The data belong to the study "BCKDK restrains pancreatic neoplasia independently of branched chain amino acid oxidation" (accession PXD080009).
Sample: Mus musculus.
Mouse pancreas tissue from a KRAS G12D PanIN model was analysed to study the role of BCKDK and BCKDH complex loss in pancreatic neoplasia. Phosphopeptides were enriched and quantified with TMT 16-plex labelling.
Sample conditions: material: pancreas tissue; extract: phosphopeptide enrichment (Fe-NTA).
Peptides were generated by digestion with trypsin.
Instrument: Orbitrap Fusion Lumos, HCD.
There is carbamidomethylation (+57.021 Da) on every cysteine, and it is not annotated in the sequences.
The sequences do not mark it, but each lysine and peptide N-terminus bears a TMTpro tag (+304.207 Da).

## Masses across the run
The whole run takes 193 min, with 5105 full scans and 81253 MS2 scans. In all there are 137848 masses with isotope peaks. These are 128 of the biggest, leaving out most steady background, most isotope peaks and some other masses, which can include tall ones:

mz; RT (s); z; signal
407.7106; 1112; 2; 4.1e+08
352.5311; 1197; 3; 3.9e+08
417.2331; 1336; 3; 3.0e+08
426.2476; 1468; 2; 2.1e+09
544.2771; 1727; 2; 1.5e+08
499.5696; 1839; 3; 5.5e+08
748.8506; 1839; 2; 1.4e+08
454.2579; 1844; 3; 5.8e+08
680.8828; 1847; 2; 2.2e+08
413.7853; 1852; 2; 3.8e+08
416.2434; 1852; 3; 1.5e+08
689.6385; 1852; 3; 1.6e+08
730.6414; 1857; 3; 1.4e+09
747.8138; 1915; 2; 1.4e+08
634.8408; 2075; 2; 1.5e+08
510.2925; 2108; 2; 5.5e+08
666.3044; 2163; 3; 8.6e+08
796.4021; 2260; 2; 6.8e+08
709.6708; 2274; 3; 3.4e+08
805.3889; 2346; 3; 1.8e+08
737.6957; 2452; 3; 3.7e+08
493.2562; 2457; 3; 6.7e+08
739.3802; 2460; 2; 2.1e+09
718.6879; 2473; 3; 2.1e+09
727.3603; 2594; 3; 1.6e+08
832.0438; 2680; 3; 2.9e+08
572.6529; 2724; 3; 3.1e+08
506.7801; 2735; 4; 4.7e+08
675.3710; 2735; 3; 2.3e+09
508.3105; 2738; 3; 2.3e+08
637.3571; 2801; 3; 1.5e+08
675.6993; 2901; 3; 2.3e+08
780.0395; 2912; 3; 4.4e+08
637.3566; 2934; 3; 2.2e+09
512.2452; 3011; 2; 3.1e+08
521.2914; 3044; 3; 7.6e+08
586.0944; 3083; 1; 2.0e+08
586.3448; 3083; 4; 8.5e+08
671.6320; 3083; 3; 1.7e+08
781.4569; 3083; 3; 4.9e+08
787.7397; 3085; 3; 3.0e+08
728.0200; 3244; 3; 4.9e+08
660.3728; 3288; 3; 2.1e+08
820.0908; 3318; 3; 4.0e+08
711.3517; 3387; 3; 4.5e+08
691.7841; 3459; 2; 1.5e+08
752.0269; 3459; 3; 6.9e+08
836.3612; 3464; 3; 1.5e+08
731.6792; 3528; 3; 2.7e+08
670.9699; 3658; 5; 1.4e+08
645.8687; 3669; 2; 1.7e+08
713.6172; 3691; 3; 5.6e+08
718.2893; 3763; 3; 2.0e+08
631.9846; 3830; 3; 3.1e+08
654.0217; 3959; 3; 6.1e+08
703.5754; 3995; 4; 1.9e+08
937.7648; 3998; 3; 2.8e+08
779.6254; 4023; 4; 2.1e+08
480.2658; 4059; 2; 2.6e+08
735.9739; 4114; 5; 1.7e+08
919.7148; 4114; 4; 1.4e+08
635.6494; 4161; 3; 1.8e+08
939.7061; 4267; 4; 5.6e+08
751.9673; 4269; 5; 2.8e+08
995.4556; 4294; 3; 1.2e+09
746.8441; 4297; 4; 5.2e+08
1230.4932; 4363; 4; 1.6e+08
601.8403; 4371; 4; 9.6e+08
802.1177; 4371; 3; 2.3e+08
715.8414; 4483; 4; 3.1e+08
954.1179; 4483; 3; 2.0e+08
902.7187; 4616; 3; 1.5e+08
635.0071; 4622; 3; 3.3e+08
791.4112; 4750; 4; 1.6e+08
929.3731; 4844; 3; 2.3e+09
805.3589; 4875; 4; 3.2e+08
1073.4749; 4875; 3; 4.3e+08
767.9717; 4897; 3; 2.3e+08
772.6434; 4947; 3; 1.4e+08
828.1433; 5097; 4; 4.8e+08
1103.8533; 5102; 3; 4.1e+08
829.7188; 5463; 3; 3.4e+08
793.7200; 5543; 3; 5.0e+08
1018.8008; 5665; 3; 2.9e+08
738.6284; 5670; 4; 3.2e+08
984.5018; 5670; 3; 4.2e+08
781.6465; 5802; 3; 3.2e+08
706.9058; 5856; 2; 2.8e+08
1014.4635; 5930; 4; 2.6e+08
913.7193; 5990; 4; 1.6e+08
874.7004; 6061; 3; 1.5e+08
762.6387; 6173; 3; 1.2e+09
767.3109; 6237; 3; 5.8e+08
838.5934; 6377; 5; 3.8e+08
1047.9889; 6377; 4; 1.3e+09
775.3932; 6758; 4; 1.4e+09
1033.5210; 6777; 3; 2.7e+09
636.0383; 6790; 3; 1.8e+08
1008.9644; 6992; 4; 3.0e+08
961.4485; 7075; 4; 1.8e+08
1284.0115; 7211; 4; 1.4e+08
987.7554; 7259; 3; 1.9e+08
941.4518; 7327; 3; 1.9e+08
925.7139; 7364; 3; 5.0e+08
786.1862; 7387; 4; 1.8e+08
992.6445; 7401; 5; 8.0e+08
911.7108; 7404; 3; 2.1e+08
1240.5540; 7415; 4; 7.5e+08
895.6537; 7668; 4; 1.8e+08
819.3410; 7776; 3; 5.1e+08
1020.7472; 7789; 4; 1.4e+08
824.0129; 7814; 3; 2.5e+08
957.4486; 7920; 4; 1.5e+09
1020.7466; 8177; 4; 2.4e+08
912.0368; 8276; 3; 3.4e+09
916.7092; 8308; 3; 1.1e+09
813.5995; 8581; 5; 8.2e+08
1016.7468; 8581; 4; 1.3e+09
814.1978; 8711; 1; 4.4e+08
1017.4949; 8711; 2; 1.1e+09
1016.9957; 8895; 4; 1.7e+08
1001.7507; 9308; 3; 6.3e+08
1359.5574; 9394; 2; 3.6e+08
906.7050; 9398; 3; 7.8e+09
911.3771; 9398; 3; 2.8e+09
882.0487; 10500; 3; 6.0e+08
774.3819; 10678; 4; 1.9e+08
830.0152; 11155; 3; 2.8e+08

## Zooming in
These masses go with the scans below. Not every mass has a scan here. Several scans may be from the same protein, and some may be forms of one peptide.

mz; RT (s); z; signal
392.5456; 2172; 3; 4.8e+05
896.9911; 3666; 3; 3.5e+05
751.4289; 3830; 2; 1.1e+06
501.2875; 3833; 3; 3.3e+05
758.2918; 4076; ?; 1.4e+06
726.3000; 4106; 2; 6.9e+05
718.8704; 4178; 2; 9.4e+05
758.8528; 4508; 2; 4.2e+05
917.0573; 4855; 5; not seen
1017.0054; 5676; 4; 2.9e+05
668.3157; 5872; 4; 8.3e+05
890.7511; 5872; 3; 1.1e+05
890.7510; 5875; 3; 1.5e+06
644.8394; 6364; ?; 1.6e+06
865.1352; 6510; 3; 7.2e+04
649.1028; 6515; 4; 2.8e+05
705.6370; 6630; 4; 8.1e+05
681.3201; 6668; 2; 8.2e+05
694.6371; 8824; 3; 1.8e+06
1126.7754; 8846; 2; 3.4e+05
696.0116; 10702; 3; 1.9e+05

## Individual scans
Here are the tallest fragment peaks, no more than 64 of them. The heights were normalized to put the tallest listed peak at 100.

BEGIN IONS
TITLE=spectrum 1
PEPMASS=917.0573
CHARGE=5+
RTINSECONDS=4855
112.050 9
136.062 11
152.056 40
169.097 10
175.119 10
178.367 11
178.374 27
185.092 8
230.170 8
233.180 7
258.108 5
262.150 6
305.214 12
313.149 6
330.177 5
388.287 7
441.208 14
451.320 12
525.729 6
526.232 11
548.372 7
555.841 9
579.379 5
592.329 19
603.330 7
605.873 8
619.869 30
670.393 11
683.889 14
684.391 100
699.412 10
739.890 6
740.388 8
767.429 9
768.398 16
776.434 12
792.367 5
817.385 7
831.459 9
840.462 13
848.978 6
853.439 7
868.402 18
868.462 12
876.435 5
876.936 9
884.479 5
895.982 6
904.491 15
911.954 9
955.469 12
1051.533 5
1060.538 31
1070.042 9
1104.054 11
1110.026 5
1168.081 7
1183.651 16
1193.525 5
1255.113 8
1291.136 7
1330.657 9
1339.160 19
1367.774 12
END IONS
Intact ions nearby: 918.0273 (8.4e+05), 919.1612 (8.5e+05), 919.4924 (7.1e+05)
Best candidate: no peptide assigned

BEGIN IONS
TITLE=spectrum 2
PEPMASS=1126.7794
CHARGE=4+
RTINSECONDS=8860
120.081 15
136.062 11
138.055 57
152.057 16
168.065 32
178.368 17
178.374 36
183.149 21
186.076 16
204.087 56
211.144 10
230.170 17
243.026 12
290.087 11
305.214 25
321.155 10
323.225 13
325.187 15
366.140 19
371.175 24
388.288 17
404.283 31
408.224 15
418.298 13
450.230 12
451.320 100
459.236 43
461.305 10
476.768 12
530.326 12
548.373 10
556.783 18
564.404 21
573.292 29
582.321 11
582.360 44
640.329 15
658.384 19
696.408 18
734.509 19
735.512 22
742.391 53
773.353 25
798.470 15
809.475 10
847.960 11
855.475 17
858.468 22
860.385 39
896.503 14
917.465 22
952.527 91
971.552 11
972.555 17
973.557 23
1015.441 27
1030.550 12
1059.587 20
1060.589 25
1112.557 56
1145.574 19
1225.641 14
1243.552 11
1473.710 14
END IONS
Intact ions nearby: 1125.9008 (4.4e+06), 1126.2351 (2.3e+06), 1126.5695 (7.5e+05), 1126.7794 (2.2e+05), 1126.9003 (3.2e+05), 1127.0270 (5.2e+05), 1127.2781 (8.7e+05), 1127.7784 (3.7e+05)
Best candidate: VGS(ph)QGSDLDSSATPINTVDVNNESSSEGFICPLCMK
P(correct): 85%
Alternative assignments: something else [15%]
Fragment assignments:
120.08 → Imm-F
305.21 → tag ion
325.19 → internal PIN
371.18 → internal ICP
404.28 → b1
451.32 → y1
461.31 → b2
476.77 → y5++
530.33 → b3-H3PO4
556.78 → y6++
582.36 → y2
640.33 → internal PINTVD
658.38 → b4-H3PO4
742.39 → y3
855.48 → y4
917.47 → b7-H3PO4
952.53 → y5
1015.44 → b7
1030.55 → b8-H3PO4
1112.56 → y6
1145.57 → b9-H3PO4
1225.64 → y7
1243.55 → b9

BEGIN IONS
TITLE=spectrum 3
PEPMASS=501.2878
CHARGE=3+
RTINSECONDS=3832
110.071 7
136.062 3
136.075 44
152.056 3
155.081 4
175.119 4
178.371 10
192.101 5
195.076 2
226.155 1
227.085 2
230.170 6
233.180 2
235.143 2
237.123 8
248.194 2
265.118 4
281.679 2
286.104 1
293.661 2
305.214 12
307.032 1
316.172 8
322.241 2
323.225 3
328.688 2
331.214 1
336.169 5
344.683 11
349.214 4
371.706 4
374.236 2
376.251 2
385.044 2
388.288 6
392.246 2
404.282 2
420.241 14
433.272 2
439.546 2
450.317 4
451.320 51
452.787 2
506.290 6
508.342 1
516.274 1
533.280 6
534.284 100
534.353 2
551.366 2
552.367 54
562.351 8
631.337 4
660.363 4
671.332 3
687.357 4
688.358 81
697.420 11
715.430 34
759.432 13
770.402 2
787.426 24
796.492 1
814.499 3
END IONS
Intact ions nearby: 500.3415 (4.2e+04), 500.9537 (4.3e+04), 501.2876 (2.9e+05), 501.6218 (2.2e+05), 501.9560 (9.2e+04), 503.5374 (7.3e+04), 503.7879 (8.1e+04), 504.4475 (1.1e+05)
Best candidate: DNPGVYTK
P(correct): 99%
Fragment assignments:
136.08 → Imm-Y
155.08 → internal PG
237.12 → internal YT-CO
265.12 → internal YT
305.21 → tag ion
349.21 → y3-H2O++
392.25 → a1
420.24 → b1
451.32 → y1
506.29 → a2
516.27 → b2-H2O
534.28 → b2
534.35 → y2-H2O
552.37 → y2
631.34 → b3
660.36 → a4
671.33 → b4-NH3
688.36 → b4
697.42 → y3-H2O
715.43 → y3
759.43 → a5
770.40 → b5-NH3
787.43 → b5
796.49 → y4-H2O
814.50 → y4

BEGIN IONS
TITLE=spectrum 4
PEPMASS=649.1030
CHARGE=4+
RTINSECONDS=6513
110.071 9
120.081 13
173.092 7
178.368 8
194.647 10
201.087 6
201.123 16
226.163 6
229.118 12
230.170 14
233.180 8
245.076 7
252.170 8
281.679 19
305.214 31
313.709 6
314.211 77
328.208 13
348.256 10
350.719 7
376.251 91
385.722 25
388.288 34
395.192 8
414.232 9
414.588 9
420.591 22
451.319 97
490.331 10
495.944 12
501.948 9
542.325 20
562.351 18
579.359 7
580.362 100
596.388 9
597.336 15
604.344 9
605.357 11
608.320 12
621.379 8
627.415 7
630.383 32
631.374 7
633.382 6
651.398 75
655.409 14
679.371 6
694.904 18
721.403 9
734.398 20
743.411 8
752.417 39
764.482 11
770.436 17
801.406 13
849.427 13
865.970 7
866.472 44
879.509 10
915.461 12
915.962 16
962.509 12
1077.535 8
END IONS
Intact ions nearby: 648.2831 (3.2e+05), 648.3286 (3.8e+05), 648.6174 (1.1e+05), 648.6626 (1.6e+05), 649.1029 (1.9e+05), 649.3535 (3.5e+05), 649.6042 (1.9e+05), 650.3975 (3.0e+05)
Best candidate: APS(ph)IDGKEDLDLAEK
P(correct): 99%
Fragment assignments:
173.09 → internal AE-CO
201.09 → internal AE
201.12 → internal ID-CO
226.16 → y1++
229.12 → internal ID
245.08 → internal ED
281.68 → y2-H2O++
305.21 → tag ion
348.26 → a1
376.25 → b1
451.32 → y1
490.33 → internal GK
542.33 → b3-H3PO4
562.35 → y2-H2O
580.36 → y2
605.36 → internal DGK
630.38 → b7-H3PO4++
633.38 → y3-H2O
651.40 → y3
655.41 → b4-H3PO4
679.37 → b7++
694.90 → b8-H3PO4++
734.40 → internal DGKE
752.42 → b9-H3PO4++
764.48 → y4
770.44 → b5-H3PO4
801.41 → b9++
849.43 → b10-NH3++
866.47 → b11-H3PO4++
879.51 → y5
915.46 → b11++
915.96 → b11++ M+1

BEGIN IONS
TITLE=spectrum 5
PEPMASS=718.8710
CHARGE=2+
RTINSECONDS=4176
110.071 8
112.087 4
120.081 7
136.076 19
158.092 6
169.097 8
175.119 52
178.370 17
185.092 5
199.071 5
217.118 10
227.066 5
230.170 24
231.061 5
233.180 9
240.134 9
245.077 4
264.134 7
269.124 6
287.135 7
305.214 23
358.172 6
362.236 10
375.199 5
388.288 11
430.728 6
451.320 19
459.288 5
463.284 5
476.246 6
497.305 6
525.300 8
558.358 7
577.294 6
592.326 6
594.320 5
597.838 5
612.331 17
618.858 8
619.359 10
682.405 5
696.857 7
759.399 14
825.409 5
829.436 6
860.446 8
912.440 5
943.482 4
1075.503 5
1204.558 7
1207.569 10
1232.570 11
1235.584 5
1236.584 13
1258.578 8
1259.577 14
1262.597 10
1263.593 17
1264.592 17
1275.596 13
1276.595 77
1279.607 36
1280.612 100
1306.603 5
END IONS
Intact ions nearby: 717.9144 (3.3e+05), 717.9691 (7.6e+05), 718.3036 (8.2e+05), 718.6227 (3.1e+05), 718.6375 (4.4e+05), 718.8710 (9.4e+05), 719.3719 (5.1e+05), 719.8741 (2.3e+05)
Best candidate: GYSFTTTAER
P(correct): 99%
Fragment assignments:
112.09 → Imm-R-NH3
120.08 → Imm-F
136.08 → Imm-Y
158.09 → y1-NH3
175.12 → y1
287.14 → y2-NH3
305.21 → tag ion
358.17 → y3-NH3
362.24 → b1
375.20 → y3
476.25 → y4
497.31 → a2
525.30 → b2
577.29 → y5
594.32 → b3-H2O
612.33 → b3
759.40 → b4
825.41 → y7
860.45 → b5
912.44 → y8
943.48 → b6-H2O
1075.50 → y9

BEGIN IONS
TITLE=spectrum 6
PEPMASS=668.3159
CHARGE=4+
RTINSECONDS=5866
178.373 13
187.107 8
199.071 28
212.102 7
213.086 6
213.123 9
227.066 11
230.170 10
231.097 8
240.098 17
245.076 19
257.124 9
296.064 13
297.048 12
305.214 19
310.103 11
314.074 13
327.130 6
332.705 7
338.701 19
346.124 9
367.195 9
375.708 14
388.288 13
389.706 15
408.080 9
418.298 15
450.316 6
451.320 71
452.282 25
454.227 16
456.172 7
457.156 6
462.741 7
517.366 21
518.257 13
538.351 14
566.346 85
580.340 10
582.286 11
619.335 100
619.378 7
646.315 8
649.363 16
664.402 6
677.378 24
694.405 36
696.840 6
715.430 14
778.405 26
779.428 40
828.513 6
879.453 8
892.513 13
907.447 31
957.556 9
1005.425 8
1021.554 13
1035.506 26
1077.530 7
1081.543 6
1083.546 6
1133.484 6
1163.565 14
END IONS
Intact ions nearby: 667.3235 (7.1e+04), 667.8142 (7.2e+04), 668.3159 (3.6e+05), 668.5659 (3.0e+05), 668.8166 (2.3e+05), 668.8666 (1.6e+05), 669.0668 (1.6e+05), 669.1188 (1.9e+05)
Best candidate: FQS(ph)EEQQQTEDELQDK
P(correct): 99%
Fragment assignments:
305.21 → tag ion
338.70 → y3-H2O++
346.12 → internal TED
451.32 → y1
452.28 → b1
566.35 → y2
580.34 → b2
582.29 → y7-NH3++
649.36 → b3-H3PO4
677.38 → y3-NH3
694.41 → y3
696.84 → y9-NH3++
778.41 → b4-H3PO4
907.45 → b5-H3PO4
1005.43 → b5
1035.51 → b6-H3PO4
1133.48 → b6
1163.57 → b7-H3PO4

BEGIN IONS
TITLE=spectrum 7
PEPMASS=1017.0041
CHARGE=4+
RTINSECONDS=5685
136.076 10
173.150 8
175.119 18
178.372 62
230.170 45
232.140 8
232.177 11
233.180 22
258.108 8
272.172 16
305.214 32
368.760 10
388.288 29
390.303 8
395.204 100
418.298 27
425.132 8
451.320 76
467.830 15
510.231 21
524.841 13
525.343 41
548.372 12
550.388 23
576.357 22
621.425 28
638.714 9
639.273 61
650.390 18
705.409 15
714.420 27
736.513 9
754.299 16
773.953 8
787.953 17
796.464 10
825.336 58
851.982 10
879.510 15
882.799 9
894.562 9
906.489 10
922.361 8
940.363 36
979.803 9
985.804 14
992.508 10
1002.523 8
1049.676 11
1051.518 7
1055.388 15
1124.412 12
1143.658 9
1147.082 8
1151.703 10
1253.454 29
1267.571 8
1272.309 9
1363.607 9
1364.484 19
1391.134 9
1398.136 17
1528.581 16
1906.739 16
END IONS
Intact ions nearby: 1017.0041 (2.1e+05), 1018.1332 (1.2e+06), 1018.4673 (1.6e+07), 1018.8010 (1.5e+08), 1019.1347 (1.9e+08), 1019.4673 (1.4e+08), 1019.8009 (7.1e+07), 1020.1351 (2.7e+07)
Best candidate: IKWDEQTSNTKGDDDEES(ph)DEEAVK
P(correct): 60%
Alternative assignments: IKWDEQTS(ph)NTKGDDDEESDEEAVK [15%]; IKWDEQT(ph)SNTKGDDDEESDEEAVK [10%]; IKWDEQTSNT(ph)KGDDDEESDEEAVK [5%]
The fragments leave the site open.
Fragment assignments for the first candidate:
305.21 → tag ion
390.30 → a1
418.30 → b1
451.32 → y1
550.39 → y2
576.36 → b4++
621.43 → y3
825.34 → y11++
879.51 → y5
882.80 → b15+++
906.49 → b10++
992.51 → precursor-H3PO4++++
1151.70 → b4

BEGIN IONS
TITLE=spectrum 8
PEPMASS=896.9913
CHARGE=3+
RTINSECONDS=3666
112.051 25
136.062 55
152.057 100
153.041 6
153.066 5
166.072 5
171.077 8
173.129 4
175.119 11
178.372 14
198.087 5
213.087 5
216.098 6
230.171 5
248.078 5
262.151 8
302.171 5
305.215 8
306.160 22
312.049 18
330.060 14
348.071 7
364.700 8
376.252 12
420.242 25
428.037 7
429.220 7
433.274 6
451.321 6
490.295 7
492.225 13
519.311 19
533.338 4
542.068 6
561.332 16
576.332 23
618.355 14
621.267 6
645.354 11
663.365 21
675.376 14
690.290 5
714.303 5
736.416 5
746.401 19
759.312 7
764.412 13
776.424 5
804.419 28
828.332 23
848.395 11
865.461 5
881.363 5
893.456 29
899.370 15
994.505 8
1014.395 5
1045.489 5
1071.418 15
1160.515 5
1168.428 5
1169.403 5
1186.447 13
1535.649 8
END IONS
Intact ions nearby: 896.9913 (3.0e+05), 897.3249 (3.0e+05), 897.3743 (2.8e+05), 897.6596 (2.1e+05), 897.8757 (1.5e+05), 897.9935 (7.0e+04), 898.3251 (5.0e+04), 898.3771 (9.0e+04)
Best candidate: DVGSTETSQDGDAS(ph)S(ph)S(ph)EGEMR
P(correct): 60%
Alternative assignments: DVGSTETS(ph)QDGDASS(ph)S(ph)EGEMR [20%]; DVGSTETS(ph)QDGDAS(ph)SS(ph)EGEMR [15%]
The fragments leave the site open.
Fragment assignments for the first candidate:
175.12 → y1
305.22 → tag ion
306.16 → y2
420.24 → b1
492.23 → y4
519.31 → b2
576.33 → b3
621.27 → y5
645.35 → b4-H2O
663.37 → b4
690.29 → y6-H3PO4
736.42 → a5
746.40 → b5-H2O
764.41 → b5
865.46 → a6
893.46 → b6
994.51 → b7

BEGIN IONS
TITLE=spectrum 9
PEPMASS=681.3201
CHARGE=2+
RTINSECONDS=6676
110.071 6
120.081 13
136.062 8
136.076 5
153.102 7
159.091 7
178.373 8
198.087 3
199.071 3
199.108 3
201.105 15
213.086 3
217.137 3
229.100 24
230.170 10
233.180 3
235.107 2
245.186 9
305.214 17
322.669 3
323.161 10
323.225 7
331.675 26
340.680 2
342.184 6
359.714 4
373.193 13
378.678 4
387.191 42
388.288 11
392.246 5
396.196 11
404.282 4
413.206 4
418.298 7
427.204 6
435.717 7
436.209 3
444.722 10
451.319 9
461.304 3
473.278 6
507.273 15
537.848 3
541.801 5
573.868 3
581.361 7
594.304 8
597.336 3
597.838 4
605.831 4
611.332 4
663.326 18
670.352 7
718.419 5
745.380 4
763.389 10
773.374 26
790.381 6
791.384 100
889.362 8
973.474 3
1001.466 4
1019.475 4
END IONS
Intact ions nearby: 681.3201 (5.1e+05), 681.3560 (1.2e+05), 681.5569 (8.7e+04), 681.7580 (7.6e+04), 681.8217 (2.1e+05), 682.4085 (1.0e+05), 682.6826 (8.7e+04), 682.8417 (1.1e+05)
Best candidate: SDSS(ph)QPMLL
P(correct): 99%
Fragment assignments:
245.19 → y2
305.21 → tag ion
342.18 → internal PML
392.25 → b1
473.28 → y4
507.27 → b2
594.30 → b3
663.33 → b4-H3PO4
670.35 → y6-H3PO4
791.38 → b5-H3PO4
889.36 → b5
1019.48 → b7-H3PO4

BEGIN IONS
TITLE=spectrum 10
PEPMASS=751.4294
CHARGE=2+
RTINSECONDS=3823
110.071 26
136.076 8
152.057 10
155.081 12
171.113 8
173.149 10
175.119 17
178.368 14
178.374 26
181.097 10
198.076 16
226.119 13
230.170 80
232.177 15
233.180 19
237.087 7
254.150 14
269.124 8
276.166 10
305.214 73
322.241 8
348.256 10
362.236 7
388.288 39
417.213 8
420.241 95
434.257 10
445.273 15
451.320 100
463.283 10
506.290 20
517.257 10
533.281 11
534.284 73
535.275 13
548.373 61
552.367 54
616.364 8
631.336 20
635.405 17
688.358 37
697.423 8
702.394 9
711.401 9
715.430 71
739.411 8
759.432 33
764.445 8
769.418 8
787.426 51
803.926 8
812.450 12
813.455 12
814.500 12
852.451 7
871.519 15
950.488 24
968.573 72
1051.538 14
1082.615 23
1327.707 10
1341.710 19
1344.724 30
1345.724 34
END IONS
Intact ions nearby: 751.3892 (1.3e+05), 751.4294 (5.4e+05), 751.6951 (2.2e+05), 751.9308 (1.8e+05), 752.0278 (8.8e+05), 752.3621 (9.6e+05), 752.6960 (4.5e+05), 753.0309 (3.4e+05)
The same neutral mass as scan 3, in a different charge state and at about the same time. The peaks in common include that scan's b2, b3, b4, b5, y1, y2, y3 and y4.
Best candidate: DNPGVYTK
P(correct): 99%
Fragment assignments:
136.08 → Imm-Y
155.08 → internal PG
254.15 → internal PGV
269.12 → internal NPG
305.21 → tag ion
417.21 → internal PGVY
420.24 → b1
451.32 → y1
506.29 → a2
517.26 → b2-NH3
534.28 → b2
552.37 → y2
631.34 → b3
688.36 → b4
697.42 → y3-H2O
715.43 → y3
759.43 → a5
769.42 → b5-H2O
787.43 → b5
814.50 → y4
871.52 → y5
950.49 → b6
968.57 → y6
1051.54 → b7
1082.62 → y7

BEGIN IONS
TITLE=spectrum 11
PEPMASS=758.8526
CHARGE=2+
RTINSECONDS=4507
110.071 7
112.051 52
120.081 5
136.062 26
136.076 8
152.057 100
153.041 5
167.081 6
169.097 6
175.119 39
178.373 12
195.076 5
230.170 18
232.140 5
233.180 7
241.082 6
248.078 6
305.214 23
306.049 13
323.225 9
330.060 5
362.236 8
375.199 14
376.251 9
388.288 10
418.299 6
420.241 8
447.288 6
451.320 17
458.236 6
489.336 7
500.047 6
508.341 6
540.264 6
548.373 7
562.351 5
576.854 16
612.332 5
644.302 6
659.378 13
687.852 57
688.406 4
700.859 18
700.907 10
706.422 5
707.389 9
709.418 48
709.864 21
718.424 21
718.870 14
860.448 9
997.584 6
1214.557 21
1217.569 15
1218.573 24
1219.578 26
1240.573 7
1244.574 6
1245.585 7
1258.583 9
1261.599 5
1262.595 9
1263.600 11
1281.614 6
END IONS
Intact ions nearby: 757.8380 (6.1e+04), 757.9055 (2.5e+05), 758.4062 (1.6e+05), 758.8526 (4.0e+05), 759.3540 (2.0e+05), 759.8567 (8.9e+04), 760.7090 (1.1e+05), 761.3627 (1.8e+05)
Compared with scan 5, this peptide measures about 79.96 Da heavier. Shared peaks include scan 5's b1, b3, b5, y1 and y3.
Best candidate: GYSFTTT(ph)AER
P(correct): 80%
Alternative assignments: GYSFTT(ph)TAER [5%]
The fragments leave the site open.
Fragment assignments for the first candidate:
120.08 → Imm-F
136.08 → Imm-Y
175.12 → y1
305.21 → tag ion
362.24 → b1
375.20 → y3
458.24 → y4-H3PO4
612.33 → b3
709.86 → precursor-H3PO4++
860.45 → b5

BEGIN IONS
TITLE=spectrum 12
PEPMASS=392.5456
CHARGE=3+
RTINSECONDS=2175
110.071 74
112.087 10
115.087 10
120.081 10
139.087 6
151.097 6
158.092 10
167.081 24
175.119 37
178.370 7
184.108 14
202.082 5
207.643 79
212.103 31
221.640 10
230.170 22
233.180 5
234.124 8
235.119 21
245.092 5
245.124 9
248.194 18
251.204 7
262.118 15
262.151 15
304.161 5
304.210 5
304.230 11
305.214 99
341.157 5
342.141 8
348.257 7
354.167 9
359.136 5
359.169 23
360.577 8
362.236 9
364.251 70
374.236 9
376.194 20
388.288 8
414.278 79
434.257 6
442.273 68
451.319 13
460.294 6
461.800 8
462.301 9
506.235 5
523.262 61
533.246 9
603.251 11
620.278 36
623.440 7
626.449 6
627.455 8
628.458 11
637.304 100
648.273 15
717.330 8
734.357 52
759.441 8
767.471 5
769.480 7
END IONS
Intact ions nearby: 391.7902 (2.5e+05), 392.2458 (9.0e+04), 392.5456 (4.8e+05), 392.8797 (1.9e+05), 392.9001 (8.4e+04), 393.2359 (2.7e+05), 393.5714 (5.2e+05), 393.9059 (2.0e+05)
Best candidate: HPNFNSR
P(correct): 99%
Fragment assignments:
110.07 → Imm-H
112.09 → Imm-R-NH3
120.08 → Imm-F
158.09 → y1-NH3
175.12 → y1
184.11 → internal PN-CO
202.08 → internal NS
212.10 → internal PN
221.64 → b1++
234.12 → internal NF-CO
245.12 → y2-NH3
262.12 → internal NF
262.15 → y2
305.21 → tag ion
359.17 → y3-NH3
376.19 → y3
414.28 → a1
442.27 → b1
506.24 → y4-NH3
523.26 → y4
620.28 → y5-NH3
637.30 → y5
717.33 → y6-NH3
734.36 → y6

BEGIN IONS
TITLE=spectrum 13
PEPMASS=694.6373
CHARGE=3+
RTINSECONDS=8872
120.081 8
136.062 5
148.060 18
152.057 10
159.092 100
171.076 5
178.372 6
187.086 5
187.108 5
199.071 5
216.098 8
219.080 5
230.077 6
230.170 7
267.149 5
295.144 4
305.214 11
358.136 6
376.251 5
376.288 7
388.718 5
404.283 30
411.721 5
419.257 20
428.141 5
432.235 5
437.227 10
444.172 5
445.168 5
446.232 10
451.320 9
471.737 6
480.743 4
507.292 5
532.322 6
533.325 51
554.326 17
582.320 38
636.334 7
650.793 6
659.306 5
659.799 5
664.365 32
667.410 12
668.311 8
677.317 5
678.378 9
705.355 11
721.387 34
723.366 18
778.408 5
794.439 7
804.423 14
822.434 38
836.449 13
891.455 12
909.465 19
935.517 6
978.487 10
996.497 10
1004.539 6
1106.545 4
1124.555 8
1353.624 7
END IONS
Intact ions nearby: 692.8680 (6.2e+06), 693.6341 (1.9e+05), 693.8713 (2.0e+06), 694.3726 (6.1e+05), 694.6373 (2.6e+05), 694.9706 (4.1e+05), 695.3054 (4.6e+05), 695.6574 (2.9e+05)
Best candidate: AMESLVS(ph)VMTDEEGAE
P(correct): 75%
Alternative assignments: AMESLVSVMT(ph)DEEGAE [10%]
The fragments leave the site open.
Fragment assignments for the first candidate:
148.06 → y1
305.21 → tag ion
376.25 → b1
507.29 → b2
636.33 → b3
705.36 → b4-H2O
723.37 → b4
836.45 → b5
935.52 → b6
1004.54 → b7-H3PO4

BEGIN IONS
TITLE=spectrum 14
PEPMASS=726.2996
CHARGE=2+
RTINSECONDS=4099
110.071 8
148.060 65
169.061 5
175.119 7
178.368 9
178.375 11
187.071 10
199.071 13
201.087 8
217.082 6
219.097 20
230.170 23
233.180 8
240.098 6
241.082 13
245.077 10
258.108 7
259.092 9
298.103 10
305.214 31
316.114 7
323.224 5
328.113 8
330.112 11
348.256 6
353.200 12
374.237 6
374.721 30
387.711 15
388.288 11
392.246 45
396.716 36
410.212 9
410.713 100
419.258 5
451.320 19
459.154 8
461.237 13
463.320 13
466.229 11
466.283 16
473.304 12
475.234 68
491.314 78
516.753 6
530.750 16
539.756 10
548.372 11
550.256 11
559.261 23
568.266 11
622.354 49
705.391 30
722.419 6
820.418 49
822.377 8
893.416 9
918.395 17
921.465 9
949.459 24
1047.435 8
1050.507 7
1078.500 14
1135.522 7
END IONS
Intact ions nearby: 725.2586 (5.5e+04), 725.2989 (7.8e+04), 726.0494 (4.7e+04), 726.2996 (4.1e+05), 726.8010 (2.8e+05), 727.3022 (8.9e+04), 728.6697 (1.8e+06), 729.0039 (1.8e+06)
Best candidate: SVMT(ph)DEEGAE
P(correct): 99%
Fragment assignments:
148.06 → y1
201.09 → y2-H2O
219.10 → y2
258.11 → y3-H2O
298.10 → internal EEG-H2O
305.21 → tag ion
316.11 → internal EEG
392.25 → b1
463.32 → a2
473.30 → b2-H2O
491.31 → b2
622.35 → b3
705.39 → b4-H3PO4
820.42 → b5-H3PO4
918.40 → b5
949.46 → b6-H3PO4
1047.44 → b6
1078.50 → b7-H3PO4
1135.52 → b8-H3PO4

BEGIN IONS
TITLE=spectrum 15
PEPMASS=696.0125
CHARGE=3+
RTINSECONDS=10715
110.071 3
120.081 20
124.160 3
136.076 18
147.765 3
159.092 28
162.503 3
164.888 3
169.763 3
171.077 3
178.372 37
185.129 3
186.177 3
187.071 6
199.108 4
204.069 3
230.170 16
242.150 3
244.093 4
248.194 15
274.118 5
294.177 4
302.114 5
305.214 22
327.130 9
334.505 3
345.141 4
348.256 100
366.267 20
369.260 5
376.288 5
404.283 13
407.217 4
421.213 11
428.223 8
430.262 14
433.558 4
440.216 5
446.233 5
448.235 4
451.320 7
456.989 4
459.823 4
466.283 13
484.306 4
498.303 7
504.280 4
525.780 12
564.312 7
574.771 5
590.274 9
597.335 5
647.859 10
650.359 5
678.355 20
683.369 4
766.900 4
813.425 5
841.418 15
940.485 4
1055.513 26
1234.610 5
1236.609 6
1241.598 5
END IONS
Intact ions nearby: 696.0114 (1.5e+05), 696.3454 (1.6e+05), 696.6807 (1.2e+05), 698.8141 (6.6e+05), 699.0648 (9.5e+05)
Best candidate: VCNYVDWIQDTIAAN
P(correct): 99%
Fragment assignments:
136.08 → Imm-Y
159.09 → Imm-W
187.07 → y2-NH3
305.21 → tag ion
327.13 → internal QDT-H2O
345.14 → internal QDT
376.29 → a1
404.28 → b1
564.31 → b2
650.36 → a3
678.36 → b3
813.43 → a4
841.42 → b4
940.49 → b5
1055.51 → b6
1241.60 → b7

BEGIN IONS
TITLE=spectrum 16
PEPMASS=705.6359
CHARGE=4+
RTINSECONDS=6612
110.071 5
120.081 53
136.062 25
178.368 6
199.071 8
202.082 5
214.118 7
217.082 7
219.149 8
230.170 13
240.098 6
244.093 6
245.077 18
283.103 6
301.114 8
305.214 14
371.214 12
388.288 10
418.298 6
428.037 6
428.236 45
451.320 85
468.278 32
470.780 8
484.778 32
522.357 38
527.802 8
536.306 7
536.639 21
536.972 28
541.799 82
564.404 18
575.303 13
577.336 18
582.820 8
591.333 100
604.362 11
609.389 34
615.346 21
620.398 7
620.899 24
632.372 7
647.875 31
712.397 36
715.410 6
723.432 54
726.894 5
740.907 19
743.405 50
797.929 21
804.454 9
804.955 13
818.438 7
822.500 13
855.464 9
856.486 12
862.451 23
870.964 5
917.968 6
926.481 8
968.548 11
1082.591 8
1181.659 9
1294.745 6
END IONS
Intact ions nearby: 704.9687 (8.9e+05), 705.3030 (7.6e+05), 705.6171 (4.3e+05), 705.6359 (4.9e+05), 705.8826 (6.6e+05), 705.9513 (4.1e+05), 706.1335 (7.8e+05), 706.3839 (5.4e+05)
Best candidate: LGEHNINVLEGNEQFIDAAK
P(correct): 99%
Fragment assignments:
110.07 → Imm-H
120.08 → Imm-F
214.12 → internal NV
244.09 → internal NE
283.10 → internal EGN-H2O
301.11 → internal EGN
305.21 → tag ion
371.21 → b4++
418.30 → b1
428.24 → b5++
451.32 → y1
484.78 → b6++
522.36 → y2
541.80 → b7++
582.82 → b8-NH3++
591.33 → b8++
604.36 → b3
647.88 → b9++
712.40 → b10++
740.91 → b11++
797.93 → b12++
855.46 → b5
862.45 → b13++
917.97 → b14-NH3++
926.48 → b14++
968.55 → b6
1082.59 → b7
1181.66 → b8
1294.75 → b9

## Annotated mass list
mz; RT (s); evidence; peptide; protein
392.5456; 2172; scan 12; HPNFNSR; Try5 (or a close relative)
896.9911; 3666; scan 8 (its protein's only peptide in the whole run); DVGSTETSQDGDAS(ph)S(ph)S(ph)EGEMR (site uncertain); Phf23 (rests on one peptide)
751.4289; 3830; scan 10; DNPGVYTK; Try5 (or a close relative)
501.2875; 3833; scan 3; DNPGVYTK; Try5 (or a close relative)
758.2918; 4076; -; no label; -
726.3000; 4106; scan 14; SVMT(ph)DEEGAE; Dmd
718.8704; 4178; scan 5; GYSFTTTAER; Actg1 (or a close relative)
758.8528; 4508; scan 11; GYSFTTT(ph)AER (site uncertain); Actg1 (or a close relative)
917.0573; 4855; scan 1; no label; -
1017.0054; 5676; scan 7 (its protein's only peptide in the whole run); IKWDEQTSNTKGDDDEES(ph)DEEAVK (site uncertain); Prpf3 (rests on one peptide)
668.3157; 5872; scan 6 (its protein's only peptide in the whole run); FQS(ph)EEQQQTEDELQDK; CSN2 of Bos taurus, a contaminant (rests on one peptide)
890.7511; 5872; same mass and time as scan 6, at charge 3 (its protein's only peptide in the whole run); FQS(ph)EEQQQTEDELQDK; CSN2 of Bos taurus, a contaminant (rests on one peptide)
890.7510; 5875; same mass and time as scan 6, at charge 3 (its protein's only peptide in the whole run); FQS(ph)EEQQQTEDELQDK; CSN2 of Bos taurus, a contaminant (rests on one peptide)
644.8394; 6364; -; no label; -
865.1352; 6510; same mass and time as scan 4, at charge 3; APS(ph)IDGKEDLDLAEK; Brd8
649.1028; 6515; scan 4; APS(ph)IDGKEDLDLAEK; Brd8
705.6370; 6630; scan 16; LGEHNINVLEGNEQFIDAAK; a variant or close relative of Try5
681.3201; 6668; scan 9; SDSS(ph)QPMLL; Dmd
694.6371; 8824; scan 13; AMESLVS(ph)VMTDEEGAE (site uncertain); Dmd
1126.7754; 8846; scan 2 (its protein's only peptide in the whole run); VGS(ph)QGSDLDSSATPINTVDVNNESSSEGFICPLCMK; Eea1 (rests on one peptide)
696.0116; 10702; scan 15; VCNYVDWIQDTIAAN; Try5

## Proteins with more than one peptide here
- Scans 3, 10, 12, 15 and 16: 4 peptides of Trypsin-5 (Try5, Q9QUK9) or of its close relatives.
- Scans 9, 13 and 14: 3 peptides of Dystrophin Dp71b (Dmd, A0A023ZT56). These scans cover residues 553-561 and 620-635 of its 635 residues.